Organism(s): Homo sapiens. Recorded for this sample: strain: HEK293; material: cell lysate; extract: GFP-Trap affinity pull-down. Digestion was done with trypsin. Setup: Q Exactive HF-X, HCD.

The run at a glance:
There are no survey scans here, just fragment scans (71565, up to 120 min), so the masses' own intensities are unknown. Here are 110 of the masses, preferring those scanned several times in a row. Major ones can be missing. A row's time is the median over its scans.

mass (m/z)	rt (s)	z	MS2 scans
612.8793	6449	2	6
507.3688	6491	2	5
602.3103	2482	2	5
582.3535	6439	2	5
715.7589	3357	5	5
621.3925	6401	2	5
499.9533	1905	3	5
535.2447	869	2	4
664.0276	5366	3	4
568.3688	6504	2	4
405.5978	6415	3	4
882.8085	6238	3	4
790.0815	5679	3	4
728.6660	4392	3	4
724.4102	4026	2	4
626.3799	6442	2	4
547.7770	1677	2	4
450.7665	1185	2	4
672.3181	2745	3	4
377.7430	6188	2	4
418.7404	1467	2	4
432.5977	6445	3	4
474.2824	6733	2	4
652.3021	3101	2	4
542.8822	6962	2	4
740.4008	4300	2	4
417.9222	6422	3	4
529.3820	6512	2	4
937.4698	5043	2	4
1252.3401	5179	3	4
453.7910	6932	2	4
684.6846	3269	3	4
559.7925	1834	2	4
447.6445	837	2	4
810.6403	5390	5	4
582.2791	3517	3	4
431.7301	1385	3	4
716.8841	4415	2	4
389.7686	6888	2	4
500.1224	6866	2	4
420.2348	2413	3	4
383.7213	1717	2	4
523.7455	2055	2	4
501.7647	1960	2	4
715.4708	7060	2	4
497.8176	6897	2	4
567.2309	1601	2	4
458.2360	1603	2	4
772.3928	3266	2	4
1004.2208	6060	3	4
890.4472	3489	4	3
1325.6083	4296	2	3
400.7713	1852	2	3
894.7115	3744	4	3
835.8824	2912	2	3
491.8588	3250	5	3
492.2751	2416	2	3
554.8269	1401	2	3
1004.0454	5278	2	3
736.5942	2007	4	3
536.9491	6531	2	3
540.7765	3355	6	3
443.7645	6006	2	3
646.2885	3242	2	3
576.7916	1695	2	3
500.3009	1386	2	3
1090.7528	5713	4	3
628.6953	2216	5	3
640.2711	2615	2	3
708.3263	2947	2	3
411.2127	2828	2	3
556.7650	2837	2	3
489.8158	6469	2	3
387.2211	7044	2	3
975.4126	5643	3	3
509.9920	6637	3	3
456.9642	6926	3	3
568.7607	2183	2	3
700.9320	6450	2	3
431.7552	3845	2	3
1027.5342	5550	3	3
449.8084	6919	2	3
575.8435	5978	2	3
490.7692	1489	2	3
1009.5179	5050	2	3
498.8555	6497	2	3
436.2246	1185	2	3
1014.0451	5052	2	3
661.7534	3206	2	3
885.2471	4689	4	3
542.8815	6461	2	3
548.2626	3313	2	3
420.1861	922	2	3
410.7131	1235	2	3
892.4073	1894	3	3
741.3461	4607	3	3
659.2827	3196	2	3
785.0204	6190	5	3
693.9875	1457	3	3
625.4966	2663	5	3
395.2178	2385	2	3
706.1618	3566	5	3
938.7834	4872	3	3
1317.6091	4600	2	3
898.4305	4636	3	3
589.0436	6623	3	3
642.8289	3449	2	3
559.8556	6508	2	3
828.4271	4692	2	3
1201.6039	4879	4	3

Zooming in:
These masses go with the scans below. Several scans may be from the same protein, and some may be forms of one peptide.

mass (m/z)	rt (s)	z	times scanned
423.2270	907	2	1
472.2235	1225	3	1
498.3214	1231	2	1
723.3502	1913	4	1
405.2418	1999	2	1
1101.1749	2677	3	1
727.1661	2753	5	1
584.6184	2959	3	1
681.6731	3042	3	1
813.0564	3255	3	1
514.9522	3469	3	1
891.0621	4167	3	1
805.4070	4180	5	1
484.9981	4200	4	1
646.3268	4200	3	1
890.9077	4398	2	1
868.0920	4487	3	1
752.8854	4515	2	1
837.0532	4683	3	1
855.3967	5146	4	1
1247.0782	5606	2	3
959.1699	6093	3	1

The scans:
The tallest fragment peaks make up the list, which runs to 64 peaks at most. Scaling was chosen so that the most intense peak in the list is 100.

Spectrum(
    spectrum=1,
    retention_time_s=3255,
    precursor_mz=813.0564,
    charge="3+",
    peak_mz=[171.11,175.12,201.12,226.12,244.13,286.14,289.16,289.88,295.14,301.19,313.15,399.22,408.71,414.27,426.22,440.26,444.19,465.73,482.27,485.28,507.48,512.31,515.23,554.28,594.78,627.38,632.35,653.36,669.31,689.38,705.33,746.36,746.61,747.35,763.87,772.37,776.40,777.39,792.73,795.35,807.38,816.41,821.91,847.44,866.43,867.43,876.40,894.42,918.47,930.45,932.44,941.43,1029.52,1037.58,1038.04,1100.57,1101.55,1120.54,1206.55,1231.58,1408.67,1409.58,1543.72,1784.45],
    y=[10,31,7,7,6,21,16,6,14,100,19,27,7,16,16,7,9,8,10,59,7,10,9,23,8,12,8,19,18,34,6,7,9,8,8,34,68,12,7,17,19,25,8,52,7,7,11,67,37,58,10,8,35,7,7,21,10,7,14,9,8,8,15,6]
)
Annotation: 171.11 = AV internal, 175.12 = y1, 226.12 = b2-H2O, 244.13 = b2, 289.16 = y2, 313.15 = b3-H2O, 408.71 = y6(2+), 426.22 = y3, 444.19 = PTNM internal, 465.73 = y7(2+), 515.23 = PTNMA internal, 554.28 = y4, 594.78 = b11-H2O(2+), 669.31 = b12(2+), 763.87 = y13-NH3(2+), 772.37 = y13(2+), 795.35 = b7, 807.38 = precursor-NH3(3+), 816.41 = y6, 821.91 = y14(2+), 876.40 = b8-H2O, 894.42 = b8, 930.45 = y7, 1029.52 = y8, 1100.57 = y9, 1206.55 = b11, 1231.58 = y10, 1543.72 = y13
Leading candidate: KDSETSFVPTNMAVNYVQHNR [very strong]

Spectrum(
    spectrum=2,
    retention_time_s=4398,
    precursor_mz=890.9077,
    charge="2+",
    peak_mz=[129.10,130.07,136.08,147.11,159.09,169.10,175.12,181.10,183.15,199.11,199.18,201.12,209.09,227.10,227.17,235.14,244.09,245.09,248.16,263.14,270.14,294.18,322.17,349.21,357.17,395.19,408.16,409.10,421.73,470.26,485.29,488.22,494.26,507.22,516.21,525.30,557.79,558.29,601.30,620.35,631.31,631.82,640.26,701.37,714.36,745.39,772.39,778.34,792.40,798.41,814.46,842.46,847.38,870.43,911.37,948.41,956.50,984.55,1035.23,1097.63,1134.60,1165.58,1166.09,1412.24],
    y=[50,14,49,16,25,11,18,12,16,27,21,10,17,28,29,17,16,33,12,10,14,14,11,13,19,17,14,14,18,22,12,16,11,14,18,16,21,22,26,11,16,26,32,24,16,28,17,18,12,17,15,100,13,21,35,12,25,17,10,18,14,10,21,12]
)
Annotation: 136.08 = Y immonium, 199.18 = a2, 227.17 = b2, 470.26 = b4, 601.30 = b5, 640.26 = y5, 847.38 = y8-CH4SO, 870.43 = b8, 911.37 = y8
Leading candidate: ILDQMPATPSSPM[Oxidation]YVD [strong]

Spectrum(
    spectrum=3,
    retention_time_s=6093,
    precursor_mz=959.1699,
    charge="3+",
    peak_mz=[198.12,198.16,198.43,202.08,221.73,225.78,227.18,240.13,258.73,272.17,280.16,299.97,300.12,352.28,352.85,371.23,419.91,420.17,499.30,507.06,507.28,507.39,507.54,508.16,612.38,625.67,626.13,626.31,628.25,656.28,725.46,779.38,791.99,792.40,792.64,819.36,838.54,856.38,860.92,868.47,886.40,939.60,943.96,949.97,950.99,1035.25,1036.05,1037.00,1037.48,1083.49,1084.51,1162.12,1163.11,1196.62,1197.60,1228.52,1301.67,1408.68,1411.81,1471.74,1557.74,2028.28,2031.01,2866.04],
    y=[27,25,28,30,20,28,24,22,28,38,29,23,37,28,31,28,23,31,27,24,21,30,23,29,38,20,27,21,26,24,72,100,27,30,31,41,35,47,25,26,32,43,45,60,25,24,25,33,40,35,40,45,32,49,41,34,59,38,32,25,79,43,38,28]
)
Annotation: no ion series assigned
Leading candidate: unidentified

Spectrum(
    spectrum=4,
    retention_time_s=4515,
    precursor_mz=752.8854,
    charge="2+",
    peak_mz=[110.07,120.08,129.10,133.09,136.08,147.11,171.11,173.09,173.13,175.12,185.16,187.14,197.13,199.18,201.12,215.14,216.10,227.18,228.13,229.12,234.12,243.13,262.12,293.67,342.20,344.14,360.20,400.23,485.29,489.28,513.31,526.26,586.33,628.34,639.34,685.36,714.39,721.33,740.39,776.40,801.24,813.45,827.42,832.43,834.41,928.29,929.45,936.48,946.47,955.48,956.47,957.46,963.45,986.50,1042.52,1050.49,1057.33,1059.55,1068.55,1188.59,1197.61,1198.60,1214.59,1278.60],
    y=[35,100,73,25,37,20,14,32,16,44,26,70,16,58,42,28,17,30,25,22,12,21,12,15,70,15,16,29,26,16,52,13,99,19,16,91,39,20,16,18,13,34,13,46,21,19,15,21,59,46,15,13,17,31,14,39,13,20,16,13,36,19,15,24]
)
Annotation: 175.12 = y1, 199.18 = a2, 227.18 = b2, 342.20 = b3, 360.20 = y4, 721.33 = y7, 834.41 = y8, 963.45 = y9, 1050.49 = y10, 1278.60 = y12
Leading candidate: LLDISELDM[Oxidation]VGAGR [very strong]

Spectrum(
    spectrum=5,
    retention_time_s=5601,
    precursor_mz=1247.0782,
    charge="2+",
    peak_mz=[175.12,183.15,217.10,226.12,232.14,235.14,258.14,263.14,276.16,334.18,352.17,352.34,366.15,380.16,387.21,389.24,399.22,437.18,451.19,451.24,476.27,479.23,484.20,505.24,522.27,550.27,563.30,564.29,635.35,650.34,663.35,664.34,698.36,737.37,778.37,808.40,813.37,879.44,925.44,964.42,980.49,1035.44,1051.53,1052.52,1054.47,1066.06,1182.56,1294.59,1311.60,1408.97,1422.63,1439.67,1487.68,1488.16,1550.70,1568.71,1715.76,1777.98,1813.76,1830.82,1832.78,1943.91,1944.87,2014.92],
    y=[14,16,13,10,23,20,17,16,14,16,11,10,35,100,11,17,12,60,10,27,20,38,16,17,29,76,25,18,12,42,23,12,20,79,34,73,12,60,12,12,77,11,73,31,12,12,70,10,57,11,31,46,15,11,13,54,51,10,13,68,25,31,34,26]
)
Annotation: 217.10 = b2, 235.14 = YV-CO internal, 258.14 = y2-H2O, 263.14 = YV internal, 276.16 = y2, 334.18 = YVA internal, 352.17 = a3, 366.15 = CYV internal, 380.16 = b3, 389.24 = y3, 399.22 = VALD internal, 437.18 = CYVA internal, 451.24 = a4, 476.27 = y4, 479.23 = b4, 522.27 = a5, 550.27 = b5, 563.30 = y5, 650.34 = y6, 663.35 = b6, 737.37 = y7, 778.37 = b7, 808.40 = y8, 879.44 = y9, 925.44 = b8, 980.49 = y10, 1051.53 = y11, 1054.47 = b9, 1182.56 = b10, 1294.59 = b11-NH3, 1311.60 = b11, 1422.63 = y14-NH3, 1439.67 = y14, 1550.70 = y15-H2O, 1568.71 = y15, 1715.76 = y16, 1813.76 = y17-NH3, 1830.82 = y17, 1943.91 = y18, 2014.92 = y19
Leading candidate: LCYVALDFEQEMATAASSSSLEK [very strong]

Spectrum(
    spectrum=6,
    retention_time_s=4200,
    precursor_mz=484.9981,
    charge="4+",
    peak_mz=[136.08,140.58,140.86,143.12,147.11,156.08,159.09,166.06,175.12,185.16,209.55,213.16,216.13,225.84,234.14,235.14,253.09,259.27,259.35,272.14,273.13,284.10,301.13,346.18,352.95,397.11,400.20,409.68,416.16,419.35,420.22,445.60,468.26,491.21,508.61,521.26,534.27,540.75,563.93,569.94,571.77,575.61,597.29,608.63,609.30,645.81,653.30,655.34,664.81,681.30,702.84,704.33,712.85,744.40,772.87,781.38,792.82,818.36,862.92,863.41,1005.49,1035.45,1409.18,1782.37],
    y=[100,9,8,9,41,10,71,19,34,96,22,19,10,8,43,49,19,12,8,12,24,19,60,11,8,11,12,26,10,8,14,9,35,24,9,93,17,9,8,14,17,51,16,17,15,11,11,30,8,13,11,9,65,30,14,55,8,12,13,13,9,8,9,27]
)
Annotation: 136.08 = Y immonium, 147.11 = y1, 159.09 = W immonium, 185.16 = a2, 213.16 = b2, 216.13 = y2-H2O, 234.14 = y2, 253.09 = HD internal, 272.14 = RD internal, 273.13 = YH-CO internal, 301.13 = YH internal, 416.16 = YHD internal, 420.22 = y3, 521.26 = y12(3+), 534.27 = y4, 575.61 = y13(3+), 597.29 = b9(2+), 608.63 = y14(3+), 645.81 = b10(2+), 655.34 = y10(2+), 704.33 = y11-NH3(2+), 712.85 = y11(2+), 744.40 = y6, 772.87 = y12-NH3(2+), 781.38 = y12(2+), 862.92 = y13(2+)
Leading candidate: LVYHDFFRDPLNWSK [very strong]

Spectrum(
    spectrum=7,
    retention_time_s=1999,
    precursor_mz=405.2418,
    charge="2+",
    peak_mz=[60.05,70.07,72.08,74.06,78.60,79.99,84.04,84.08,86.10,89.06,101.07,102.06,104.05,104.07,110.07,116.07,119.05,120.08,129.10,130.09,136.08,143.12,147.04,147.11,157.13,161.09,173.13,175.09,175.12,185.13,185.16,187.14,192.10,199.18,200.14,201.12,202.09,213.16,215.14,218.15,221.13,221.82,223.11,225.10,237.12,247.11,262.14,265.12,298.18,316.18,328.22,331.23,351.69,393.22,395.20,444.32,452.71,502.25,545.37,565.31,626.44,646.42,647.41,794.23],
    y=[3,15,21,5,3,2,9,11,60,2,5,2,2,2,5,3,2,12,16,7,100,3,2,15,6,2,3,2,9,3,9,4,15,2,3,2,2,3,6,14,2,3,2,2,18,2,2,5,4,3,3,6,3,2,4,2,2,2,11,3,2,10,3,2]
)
Annotation: 74.06 = T immonium, 84.08 = K-NH3 immonium, 86.10 = L/I immonium, 129.10 = y1-H2O, 130.09 = y1-NH3, 136.08 = Y immonium, 147.11 = y1, 157.13 = IA-CO internal, 185.13 = IA internal, 187.14 = TL-CO internal, 200.14 = y2-H2O, 201.12 = y2-NH3, 215.14 = TL internal, 218.15 = y2, 237.12 = a2, 247.11 = b2-H2O, 265.12 = b2, 298.18 = TTL-H2O internal, 316.18 = TTL internal, 328.22 = TLI internal, 331.23 = y3, 444.32 = y4, 545.37 = y5, 646.42 = y6
Leading candidate: YTTLIAK [very strong]

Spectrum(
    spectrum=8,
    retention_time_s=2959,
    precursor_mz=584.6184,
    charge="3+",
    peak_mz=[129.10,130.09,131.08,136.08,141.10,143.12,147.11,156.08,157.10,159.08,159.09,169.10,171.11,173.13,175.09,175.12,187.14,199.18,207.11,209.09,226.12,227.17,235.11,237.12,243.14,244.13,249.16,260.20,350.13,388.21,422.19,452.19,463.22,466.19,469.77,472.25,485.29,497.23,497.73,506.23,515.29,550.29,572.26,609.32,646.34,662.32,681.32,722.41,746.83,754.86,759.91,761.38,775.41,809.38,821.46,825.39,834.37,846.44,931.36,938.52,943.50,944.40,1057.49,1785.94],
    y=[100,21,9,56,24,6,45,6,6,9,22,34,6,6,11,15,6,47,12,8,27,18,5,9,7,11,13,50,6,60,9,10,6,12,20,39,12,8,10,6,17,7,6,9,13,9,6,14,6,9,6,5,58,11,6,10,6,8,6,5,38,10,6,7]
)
Annotation: 129.10 = y1-H2O, 130.09 = y1-NH3, 136.08 = Y immonium, 147.11 = y1, 226.12 = b2-H2O, 244.13 = b2, 260.20 = y2, 350.13 = YAD internal, 463.22 = LYAD internal, 466.19 = b8(2+), 572.26 = b10(2+), 609.32 = y5, 681.32 = y12(2+), 722.41 = y6, 746.83 = b13(2+), 754.86 = y13(2+), 821.46 = y7, 931.36 = b8
Leading candidate: DKFNECGHVLYADIK [very strong]
Probable second peptide in the scan: ILPAPQFGAQK [z=2] - 227.17 = b2, 550.29 = y5, 775.41 = y7, 846.44 = y8, 943.50 = y9

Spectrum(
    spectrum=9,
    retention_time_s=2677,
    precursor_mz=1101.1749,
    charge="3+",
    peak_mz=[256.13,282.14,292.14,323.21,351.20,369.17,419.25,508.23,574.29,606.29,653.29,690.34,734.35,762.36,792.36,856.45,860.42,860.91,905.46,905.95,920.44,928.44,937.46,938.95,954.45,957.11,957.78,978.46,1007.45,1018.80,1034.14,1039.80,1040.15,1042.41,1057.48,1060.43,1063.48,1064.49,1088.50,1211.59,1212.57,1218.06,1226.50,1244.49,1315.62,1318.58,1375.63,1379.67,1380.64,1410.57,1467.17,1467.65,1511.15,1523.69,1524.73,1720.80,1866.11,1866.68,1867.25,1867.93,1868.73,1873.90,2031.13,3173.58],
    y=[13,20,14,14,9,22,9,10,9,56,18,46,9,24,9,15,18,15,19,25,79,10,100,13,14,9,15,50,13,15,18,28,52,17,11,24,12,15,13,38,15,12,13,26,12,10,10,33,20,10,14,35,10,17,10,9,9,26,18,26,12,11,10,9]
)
Annotation: 256.13 = APS internal, 282.14 = b3, 292.14 = PGH internal, 369.17 = b4, 606.29 = y12(2+), 653.29 = y6, 690.34 = y14(2+), 734.35 = y7-H2O, 762.36 = y16(2+), 856.45 = y9-CH4SO, 860.42 = y18(2+), 905.46 = y20-CH4SO(2+), 905.95 = y20-CH4SO(2+) iso1, 920.44 = y9, 937.46 = y20(2+), 1063.48 = y38(3+), 1211.59 = y12, 1379.67 = y14, 1410.57 = b19-H2O, 1467.17 = y35(2+), 1873.90 = y20
Leading candidate: [Acetyl]-AAPSPSGGGGSGGGSGSGTPGPVGSPAPGHPAVSSM[Oxidation]QGK [weak]

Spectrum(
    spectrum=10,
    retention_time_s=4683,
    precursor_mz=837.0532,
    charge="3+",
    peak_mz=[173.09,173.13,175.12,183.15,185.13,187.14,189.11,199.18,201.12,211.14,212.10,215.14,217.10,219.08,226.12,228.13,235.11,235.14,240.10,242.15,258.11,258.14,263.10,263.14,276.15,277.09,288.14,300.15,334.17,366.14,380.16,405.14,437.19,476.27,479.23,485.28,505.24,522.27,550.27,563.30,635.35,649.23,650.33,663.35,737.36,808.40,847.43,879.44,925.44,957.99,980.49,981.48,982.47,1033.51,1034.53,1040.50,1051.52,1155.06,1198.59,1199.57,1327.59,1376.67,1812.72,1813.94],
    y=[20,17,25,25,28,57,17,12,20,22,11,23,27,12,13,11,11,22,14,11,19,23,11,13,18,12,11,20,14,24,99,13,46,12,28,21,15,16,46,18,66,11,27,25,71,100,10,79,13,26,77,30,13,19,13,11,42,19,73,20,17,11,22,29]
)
Against scan 5, the neutral mass is about 16.00 Da heavier. Shared peaks include that scan's y4, y5, y6, y7, y8, y9, y10 and y11.
Annotation: 173.09 = AT internal, 173.13 = SL-CO internal, 185.13 = AL internal, 189.11 = a2, 201.12 = SL internal, 217.10 = b2, 219.08 = M[Oxidation]A internal, 235.11 = DF-CO internal, 235.14 = YV-CO internal, 240.10 = EQ-H2O internal, 258.11 = EQ internal, 258.14 = y2-H2O, 263.10 = DF internal, 263.14 = YV internal, 276.15 = y2, 277.09 = EM[Oxidation] internal, 300.15 = ALD internal, 334.17 = YVA internal, 366.14 = CYV internal, 380.16 = b3, 405.14 = QEM[Oxidation] internal, 437.19 = CYVA internal, 476.27 = y4, 479.23 = b4, 522.27 = a5, 550.27 = b5, 563.30 = y5, 650.33 = y6, 663.35 = b6, 737.36 = y7, 808.40 = y8, 879.44 = y9, 925.44 = b8, 980.49 = y10, 1033.51 = y11-H2O, 1051.52 = y11, 1327.59 = y13
Leading candidate: LCYVALDFEQEM[Oxidation]ATAASSSSLEK [very strong]

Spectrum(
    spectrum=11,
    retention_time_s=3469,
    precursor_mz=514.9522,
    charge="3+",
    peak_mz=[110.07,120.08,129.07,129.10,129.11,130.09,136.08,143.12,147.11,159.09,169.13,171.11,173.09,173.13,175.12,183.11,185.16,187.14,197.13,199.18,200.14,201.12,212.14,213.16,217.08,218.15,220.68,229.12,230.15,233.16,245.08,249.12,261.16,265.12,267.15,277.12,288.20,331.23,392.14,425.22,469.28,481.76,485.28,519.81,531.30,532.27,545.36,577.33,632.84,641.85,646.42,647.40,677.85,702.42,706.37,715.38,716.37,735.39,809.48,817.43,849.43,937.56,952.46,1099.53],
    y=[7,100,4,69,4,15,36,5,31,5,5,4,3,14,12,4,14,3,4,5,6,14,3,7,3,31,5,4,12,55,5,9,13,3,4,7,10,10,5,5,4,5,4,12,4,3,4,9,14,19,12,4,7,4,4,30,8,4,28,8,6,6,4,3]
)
Against scan 7, the neutral mass is about 733.37 Da heavier. The peaks in common include scan 7's y1, y2, y3, y5 and y6.
Annotation: 120.08 = F immonium, 129.10 = y1-H2O, 130.09 = y1-NH3, 136.08 = Y immonium, 147.11 = y1, 200.14 = y2-H2O, 201.12 = y2-NH3, 212.14 = TK-H2O internal, 217.08 = DT internal, 218.15 = y2, 230.15 = TK internal, 233.16 = a2, 245.08 = ED internal, 249.12 = FE-CO internal, 261.16 = b2, 265.12 = YT internal, 277.12 = FE internal, 331.23 = y3, 392.14 = FED internal, 469.28 = y8(2+), 519.81 = y9(2+), 545.36 = y5, 577.33 = y10(2+), 632.84 = y11-H2O(2+), 641.85 = y11(2+), 646.42 = y6, 706.37 = y12-H2O(2+), 715.38 = y12(2+), 809.48 = y7, 1099.53 = b9
Leading candidate: LFEDTKYTTLIAK [very strong]

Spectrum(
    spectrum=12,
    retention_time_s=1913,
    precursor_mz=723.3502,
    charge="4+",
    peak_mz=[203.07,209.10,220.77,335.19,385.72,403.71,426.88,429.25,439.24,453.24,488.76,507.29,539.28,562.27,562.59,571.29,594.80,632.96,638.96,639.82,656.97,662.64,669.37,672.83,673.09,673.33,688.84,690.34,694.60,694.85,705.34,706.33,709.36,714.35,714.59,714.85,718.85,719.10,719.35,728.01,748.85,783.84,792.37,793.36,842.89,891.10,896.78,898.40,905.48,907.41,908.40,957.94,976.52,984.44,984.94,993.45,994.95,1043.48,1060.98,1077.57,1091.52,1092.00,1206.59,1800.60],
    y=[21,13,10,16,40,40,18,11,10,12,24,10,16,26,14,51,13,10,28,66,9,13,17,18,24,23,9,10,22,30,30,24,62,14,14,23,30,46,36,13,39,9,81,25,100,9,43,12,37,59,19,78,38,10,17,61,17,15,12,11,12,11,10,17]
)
Annotation: 203.07 = b2, 335.19 = y6(2+), 385.72 = y7(2+), 403.71 = b8(2+), 426.88 = y12(3+), 453.24 = b9(2+), 488.76 = b10(2+), 539.28 = b11(2+), 562.27 = y16(3+), 571.29 = y11(2+), 594.80 = b12-H2O(2+), 638.96 = y18(3+), 639.82 = y12(2+), 662.64 = y19(3+), 669.37 = y6, 672.83 = y26(4+), 673.09 = y26(4+) iso1, 673.33 = y26(4+) iso2, 688.84 = b14-H2O(2+), 705.34 = y13(2+), 709.36 = b7, 718.85 = precursor-H2O(4+), 719.10 = precursor-NH3(4+), 719.35 = precursor-NH3(4+) iso1, 728.01 = y21(3+), 748.85 = y14(2+), 792.37 = y15(2+), 842.89 = y16(2+), 896.78 = y26(3+), 898.40 = y17-H2O(2+), 905.48 = b9, 907.41 = y17(2+), 957.94 = y18(2+), 976.52 = b10, 984.44 = y19-H2O(2+), 984.94 = y19-NH3(2+), 993.45 = y19(2+), 1060.98 = b21(2+), 1077.57 = b11, 1091.52 = y21(2+)
Leading candidate: DSPGRPVPVATETSSMHGANETPSGRPR [very strong]

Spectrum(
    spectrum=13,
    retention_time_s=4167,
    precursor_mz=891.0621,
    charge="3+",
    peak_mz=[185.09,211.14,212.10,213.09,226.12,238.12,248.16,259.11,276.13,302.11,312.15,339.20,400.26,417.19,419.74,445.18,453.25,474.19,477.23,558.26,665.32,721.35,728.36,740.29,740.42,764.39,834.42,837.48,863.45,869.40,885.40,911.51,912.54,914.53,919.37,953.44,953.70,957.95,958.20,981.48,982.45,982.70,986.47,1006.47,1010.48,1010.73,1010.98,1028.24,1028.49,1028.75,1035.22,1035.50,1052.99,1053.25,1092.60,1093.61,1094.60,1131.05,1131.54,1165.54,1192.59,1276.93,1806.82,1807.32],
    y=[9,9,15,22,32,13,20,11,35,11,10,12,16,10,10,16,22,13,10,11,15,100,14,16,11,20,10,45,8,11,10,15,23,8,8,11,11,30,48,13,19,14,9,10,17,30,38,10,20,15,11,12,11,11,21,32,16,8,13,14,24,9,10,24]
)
Annotation: 248.16 = y2, 417.19 = a4, 445.18 = b4, 477.23 = y5, 558.26 = b5, 721.35 = y7, 740.29 = b12(2+), 834.42 = y8, 885.40 = precursor-NH3(3+), 919.37 = b15(2+), 981.48 = y9, 1192.59 = y11
Leading candidate: GSYHLDWDKM[Oxidation]DDPNFIPFGGDTK [strong]

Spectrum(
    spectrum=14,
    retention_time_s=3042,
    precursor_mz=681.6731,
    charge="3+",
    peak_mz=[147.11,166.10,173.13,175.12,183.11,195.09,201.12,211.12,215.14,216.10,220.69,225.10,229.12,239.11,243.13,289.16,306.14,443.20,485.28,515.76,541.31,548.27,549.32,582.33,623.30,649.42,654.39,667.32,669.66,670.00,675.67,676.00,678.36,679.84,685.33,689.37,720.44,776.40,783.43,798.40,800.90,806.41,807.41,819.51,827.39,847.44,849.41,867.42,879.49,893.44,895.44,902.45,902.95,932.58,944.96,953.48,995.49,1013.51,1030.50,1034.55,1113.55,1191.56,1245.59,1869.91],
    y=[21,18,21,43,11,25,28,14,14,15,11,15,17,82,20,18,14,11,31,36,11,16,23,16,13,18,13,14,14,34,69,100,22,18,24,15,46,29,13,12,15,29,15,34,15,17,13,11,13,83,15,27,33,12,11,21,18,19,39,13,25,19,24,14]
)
Annotation: 173.13 = IS-CO internal, 175.12 = y1, 183.11 = IS-H2O internal, 201.12 = IS internal, 211.12 = a2, 215.14 = LE-CO internal, 216.10 = SQ internal, 225.10 = HS internal, 239.11 = b2, 243.13 = LE internal, 289.16 = y2, 306.14 = TGF internal, 443.20 = b4, 515.76 = y8(2+), 549.32 = y4, 623.30 = y10(2+), 667.32 = b6-H2O, 675.67 = precursor-H2O(3+), 676.00 = precursor-NH3(3+), 678.36 = y5, 679.84 = y11(2+), 685.33 = b6, 798.40 = b7, 800.90 = y13(2+), 806.41 = y6, 893.44 = y7, 902.95 = y15(2+), 944.96 = y16-NH3(2+), 953.48 = y16(2+), 995.49 = b9-H2O, 1013.51 = b9, 1030.50 = y8, 1245.59 = y10
Leading candidate: HTGFLEISQHSQEFINR [very strong]

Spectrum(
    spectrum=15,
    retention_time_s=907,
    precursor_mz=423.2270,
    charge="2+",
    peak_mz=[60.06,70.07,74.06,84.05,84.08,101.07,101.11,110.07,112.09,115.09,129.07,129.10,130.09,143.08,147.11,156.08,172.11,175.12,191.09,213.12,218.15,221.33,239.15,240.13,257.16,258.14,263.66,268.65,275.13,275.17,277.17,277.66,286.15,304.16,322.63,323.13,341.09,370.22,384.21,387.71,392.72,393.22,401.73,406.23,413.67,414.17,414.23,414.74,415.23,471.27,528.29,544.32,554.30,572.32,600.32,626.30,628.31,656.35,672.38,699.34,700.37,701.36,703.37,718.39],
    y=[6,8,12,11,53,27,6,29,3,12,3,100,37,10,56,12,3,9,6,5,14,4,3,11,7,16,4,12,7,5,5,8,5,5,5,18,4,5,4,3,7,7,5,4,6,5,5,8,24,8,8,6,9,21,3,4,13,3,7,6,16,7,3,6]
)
Annotation: 84.05 = E-H2O immonium, 84.08 = K-NH3 immonium, 101.11 = K immonium, 112.09 = R-NH3 immonium, 115.09 = a2, 129.10 = y1-H2O, 130.09 = y1-NH3, 143.08 = b2, 147.11 = y1, 218.15 = y2, 370.22 = b4, 387.71 = y7(2+), 600.32 = a6, 628.31 = b6, 699.34 = b7, 703.37 = y6
Leading candidate: AAAREEAK [strong]

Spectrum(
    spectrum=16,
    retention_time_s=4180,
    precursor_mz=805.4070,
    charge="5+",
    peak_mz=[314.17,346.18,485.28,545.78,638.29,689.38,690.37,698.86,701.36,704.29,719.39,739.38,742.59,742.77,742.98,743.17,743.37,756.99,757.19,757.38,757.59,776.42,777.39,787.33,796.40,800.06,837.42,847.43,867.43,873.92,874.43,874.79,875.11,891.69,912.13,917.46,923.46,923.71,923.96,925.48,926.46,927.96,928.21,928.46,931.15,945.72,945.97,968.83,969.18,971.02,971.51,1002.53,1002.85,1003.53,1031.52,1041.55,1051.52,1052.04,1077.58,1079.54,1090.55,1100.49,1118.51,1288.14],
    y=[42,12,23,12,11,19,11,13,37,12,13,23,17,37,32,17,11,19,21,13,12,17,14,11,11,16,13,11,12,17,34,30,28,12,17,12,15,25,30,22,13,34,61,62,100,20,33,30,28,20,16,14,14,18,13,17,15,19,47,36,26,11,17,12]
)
Annotation: 314.17 = b3, 346.18 = PFT internal, 689.38 = y6, 698.86 = y12-H2O(2+), 704.29 = PFTQDD internal, 874.43 = y22(3+), 912.13 = y23(3+), 931.15 = y24(3+), 968.83 = y25(3+), 971.02 = y16-NH3(2+), 1002.53 = y26(3+), 1077.58 = y18(2+), 1100.49 = b10-H2O, 1118.51 = b10
Leading candidate: LEAPFTQDDTLGLENSHPVWTQKENQQLIKEVDAK picked at isotope +1 [weak] or LEAPFTQDDTLGLEN[Deamidated]SHPVWTQKENQQLIKEVDAK [very weak]

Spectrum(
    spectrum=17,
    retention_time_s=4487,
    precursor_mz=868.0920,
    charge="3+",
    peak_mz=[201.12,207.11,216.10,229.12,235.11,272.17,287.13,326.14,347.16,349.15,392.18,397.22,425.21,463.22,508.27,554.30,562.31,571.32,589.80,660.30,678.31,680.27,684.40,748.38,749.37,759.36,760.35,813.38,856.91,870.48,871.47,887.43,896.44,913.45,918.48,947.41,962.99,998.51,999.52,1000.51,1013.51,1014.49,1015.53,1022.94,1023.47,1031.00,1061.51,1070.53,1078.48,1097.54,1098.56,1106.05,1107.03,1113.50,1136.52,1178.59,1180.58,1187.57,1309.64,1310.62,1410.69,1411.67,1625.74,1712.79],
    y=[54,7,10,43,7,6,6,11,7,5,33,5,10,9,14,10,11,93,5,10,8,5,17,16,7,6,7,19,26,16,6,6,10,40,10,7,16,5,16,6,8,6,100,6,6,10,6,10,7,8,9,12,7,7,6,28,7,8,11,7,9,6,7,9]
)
Annotation: 201.12 = a2, 207.11 = YA-CO internal, 216.10 = NT internal, 229.12 = b2, 235.11 = YA internal, 287.13 = ANT internal, 349.15 = YAN internal, 392.18 = b3, 463.22 = b4, 508.27 = y9(2+), 562.31 = y4, 589.80 = y10(2+), 660.30 = b6-H2O, 678.31 = b6, 748.38 = y6, 759.36 = b7-H2O, 760.35 = b7-NH3, 813.38 = y15(2+), 856.91 = y16(2+), 913.45 = y17(2+), 918.48 = y8, 962.99 = y18(2+), 998.51 = y9-NH3, 1013.51 = y19(2+), 1015.53 = y9, 1061.51 = y20-H2O(2+), 1070.53 = y20(2+), 1097.54 = y21-NH3(2+), 1106.05 = y21(2+), 1178.59 = y10, 1187.57 = y22(2+), 1309.64 = y11, 1410.69 = y12, 1712.79 = y16
Leading candidate: DLYANTVLSGGTTMYPGIADRMQK [very strong]

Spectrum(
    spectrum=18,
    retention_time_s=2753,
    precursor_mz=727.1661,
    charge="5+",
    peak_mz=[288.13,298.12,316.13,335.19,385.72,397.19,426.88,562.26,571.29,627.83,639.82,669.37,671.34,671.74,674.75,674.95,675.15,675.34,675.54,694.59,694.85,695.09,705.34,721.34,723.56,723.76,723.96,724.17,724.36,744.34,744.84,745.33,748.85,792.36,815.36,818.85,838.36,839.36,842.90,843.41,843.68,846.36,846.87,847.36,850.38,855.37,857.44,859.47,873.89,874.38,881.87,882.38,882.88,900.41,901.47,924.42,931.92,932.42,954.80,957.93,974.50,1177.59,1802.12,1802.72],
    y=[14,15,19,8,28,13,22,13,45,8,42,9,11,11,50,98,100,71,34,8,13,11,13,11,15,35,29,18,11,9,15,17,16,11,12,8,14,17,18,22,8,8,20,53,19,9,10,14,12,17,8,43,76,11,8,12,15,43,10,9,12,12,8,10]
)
Compared with scan 12, the neutral mass is about 741.42 Da heavier. Shared peaks include that scan's y12(2+), y12(3+), y13(2+), y14(2+), y15(2+), y16(2+), y16(3+) and y18(2+). Shifted by that mass, divided by the ion's charge: that scan's b10(2+) to 859.47 (b16(2+) here).
Annotation: 335.19 = y6(2+), 385.72 = y7(2+), 426.88 = y12(3+), 562.26 = y16(3+), 571.29 = y11(2+), 627.83 = b11(2+), 639.82 = y12(2+), 669.37 = y6, 674.75 = y32(5+), 674.95 = y32(5+) iso1, 675.15 = y32(5+) iso2, 675.34 = y32(5+) iso3, 705.34 = y13(2+), 723.56 = precursor-H2O(5+), 723.76 = precursor-NH3(5+), 723.96 = precursor-NH3(5+) iso1, 724.17 = precursor-NH3(5+) iso2, 748.85 = y14(2+), 792.36 = y15(2+), 842.90 = y16(2+), 857.44 = b7, 859.47 = b16(2+), 901.47 = b17-NH3(2+), 954.80 = b27(3+), 957.93 = y18(2+), 974.50 = b18(2+), 1177.59 = b22(2+)
Leading candidate: FDPLLRDSPGRPVPVATETSSMHGANETPSGRPR [strong]

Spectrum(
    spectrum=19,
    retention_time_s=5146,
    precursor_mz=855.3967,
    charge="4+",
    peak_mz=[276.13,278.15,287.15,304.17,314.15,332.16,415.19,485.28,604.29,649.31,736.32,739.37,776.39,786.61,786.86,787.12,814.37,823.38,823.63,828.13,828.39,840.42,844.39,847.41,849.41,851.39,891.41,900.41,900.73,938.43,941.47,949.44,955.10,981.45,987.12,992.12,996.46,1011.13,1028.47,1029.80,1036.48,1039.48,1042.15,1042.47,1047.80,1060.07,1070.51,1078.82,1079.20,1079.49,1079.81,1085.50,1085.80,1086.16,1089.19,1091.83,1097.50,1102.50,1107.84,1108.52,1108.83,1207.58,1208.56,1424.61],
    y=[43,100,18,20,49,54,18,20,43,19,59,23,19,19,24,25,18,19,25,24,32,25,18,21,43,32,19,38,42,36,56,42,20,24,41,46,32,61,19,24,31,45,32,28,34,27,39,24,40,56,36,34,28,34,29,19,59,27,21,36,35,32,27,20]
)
Annotation: 278.15 = y2, 287.15 = b2-NH3, 304.17 = b2, 314.15 = PSF-H2O internal, 332.16 = PSF internal, 604.29 = y10(2+), 739.37 = y6, 823.38 = y7-NH3, 840.42 = y7, 941.47 = y8, 1047.80 = b28(3+), 1070.51 = y9, 1097.50 = b20-H2O(2+), 1207.58 = y10
Leading candidate: FRCPE[Dehydrated]ALFQPSFLGM[Oxidation]ESCGIHETTFNSIMK [very weak] or FRCPEALFQPSFLGM[Oxidation]E[Dehydrated]SCGIHETTFNSIMK [very weak] or FRCPEALFQPS[Dehydrated]FLGM[Oxidation]ESCGIHETTFNSIMK [very weak] or FRCPEALFQPSFLGM[Oxidation]ES[Dehydrated]CGIHETTFNSIMK [very weak]

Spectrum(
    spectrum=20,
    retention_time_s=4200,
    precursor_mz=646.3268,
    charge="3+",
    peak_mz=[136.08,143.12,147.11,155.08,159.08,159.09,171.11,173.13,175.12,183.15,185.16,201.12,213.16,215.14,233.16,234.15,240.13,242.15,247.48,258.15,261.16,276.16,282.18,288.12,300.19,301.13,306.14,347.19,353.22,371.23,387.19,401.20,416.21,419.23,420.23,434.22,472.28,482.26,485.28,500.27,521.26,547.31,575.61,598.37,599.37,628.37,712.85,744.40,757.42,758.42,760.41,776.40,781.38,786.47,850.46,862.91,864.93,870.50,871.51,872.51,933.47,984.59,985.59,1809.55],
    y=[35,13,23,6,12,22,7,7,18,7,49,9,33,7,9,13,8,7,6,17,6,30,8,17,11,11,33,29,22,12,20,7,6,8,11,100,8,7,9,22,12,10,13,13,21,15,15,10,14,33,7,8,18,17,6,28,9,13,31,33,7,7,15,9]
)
The same neutral mass as scan 6, in a different charge state and at about the same time. The peaks in common include scan 6's y1, y2, y3, y6, y11(2+), y12(2+), y13(2+) and y13(3+).
Annotation: 136.08 = Y immonium, 147.11 = y1, 159.09 = W immonium, 185.16 = a2, 213.16 = b2, 234.15 = y2, 420.23 = y3, 575.61 = y13(3+), 712.85 = y11(2+), 744.40 = y6, 781.38 = y12(2+), 862.91 = y13(2+)
Leading candidate: LVYHDFFRDPLNWSK [very strong]

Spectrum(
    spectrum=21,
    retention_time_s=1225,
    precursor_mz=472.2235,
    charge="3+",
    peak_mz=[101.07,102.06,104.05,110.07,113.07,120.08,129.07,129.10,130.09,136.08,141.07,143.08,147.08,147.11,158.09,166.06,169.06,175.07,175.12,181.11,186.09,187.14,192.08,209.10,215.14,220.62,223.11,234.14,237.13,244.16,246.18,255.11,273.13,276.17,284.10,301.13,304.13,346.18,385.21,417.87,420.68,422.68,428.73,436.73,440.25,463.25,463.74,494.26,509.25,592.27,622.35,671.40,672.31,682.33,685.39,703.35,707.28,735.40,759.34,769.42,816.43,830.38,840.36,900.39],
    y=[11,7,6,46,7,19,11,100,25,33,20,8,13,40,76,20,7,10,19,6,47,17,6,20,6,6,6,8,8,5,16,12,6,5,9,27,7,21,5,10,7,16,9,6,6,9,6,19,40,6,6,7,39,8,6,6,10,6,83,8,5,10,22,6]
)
Annotation: 102.06 = E immonium, 110.07 = H immonium, 129.10 = y1-H2O, 130.09 = y1-NH3, 136.08 = Y immonium, 147.11 = y1, 246.18 = y2, 273.13 = a2, 301.13 = b2, 417.87 = y11(3+), 592.27 = y5
Leading candidate: YHTINGHNCEVK [strong]

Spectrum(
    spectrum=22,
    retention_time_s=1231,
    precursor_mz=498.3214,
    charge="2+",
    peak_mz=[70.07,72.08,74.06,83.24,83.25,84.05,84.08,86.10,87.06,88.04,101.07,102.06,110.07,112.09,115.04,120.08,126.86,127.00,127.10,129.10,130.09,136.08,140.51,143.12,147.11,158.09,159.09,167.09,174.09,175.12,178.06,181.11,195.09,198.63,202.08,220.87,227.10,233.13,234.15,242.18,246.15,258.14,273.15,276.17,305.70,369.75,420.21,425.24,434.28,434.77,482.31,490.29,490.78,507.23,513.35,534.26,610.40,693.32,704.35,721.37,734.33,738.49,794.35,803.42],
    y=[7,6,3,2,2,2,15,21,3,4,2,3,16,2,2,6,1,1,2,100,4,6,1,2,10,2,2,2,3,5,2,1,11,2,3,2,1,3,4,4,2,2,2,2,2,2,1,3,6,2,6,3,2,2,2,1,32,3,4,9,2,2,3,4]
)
Annotation: 70.07 = P immonium, 84.08 = K-NH3 immonium, 86.10 = L/I immonium, 112.09 = R-NH3 immonium, 129.10 = y1-H2O, 130.09 = y1-NH3, 147.11 = y1, 258.14 = b3, 305.70 = y5(2+), 369.75 = y6(2+), 513.35 = y4, 610.40 = y5, 738.49 = y6
Leading candidate: SGLKPPLRK [strong]

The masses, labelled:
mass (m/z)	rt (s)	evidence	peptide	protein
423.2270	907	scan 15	AAAREEAK	TRMT10C
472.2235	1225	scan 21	YHTINGHNCEVK	HNRNPA3
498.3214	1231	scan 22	SGLKPPLRK	TACC3
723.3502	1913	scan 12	DSPGRPVPVATETSSMHGANETPSGRPR	TACC3
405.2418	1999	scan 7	YTTLIAK	TES
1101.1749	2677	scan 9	[Acetyl]-AAPSPSGGGGSGGGSGSGTPGPVGSPAPGHPAVSSM[Oxidation]QGK (uncertain)	MAP2K4, if the peptide is right
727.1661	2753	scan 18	FDPLLRDSPGRPVPVATETSSMHGANETPSGRPR	TACC3
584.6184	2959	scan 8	DKFNECGHVLYADIK	HNRNPM
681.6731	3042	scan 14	HTGFLEISQHSQEFINR	TRMT10C
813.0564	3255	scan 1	KDSETSFVPTNMAVNYVQHNR	C9orf78
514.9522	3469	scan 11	LFEDTKYTTLIAK	TES
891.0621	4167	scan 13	GSYHLDWDKM[Oxidation]DDPNFIPFGGDTK	TACC3
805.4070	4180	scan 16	LEAPFTQDDTLGLENSHPVWTQKENQQLIKEVDAK picked at isotope +1 (only a guess)	TACC3, if the peptide is right
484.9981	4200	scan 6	LVYHDFFRDPLNWSK	ELP5
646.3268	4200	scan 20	LVYHDFFRDPLNWSK	ELP5
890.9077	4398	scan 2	ILDQMPATPSSPM[Oxidation]YVD	MAP2K4
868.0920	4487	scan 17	DLYANTVLSGGTTMYPGIADRMQK	ACTG1 (or a close relative)
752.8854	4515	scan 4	LLDISELDM[Oxidation]VGAGR	NELFA
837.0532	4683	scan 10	LCYVALDFEQEM[Oxidation]ATAASSSSLEK	ACTG1 (or a close relative)
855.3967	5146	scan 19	FRCPE[Dehydrated]ALFQPSFLGM[Oxidation]ESCGIHETTFNSIMK (only a guess)	ACTG1 (or a close relative), if the peptide is right
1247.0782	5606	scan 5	LCYVALDFEQEMATAASSSSLEK	ACTG1 (or a close relative)
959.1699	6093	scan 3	unlabelled	-

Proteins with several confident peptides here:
- Scans 5, 10 and 17: 2 peptides of Actin, cytoplasmic 2 (ACTG1, P63261). These scans cover residues 216-238 and 292-315 of its 375 residues. Each could also come from a close relative. Scan 19 may belong here too.
- Scans 7 and 11: 2 peptides of Testin (TES, Q9UGI8). These scans cover residues 66-78 of its 421 residues.
- Scans 12, 13, 18 and 22: 4 peptides of Transforming acidic coiled-coil-containing protein 3 (TACC3, Q9Y6A5). These scans cover residues 361-369, 401-423 and 563-596 of its 838 residues. Scan 16 may belong here too.
- Scans 14 and 15: 2 peptides of tRNA methyltransferase 10 homolog C (TRMT10C, Q7L0Y3). These scans cover residues 154-161 and 381-397 of its 403 residues.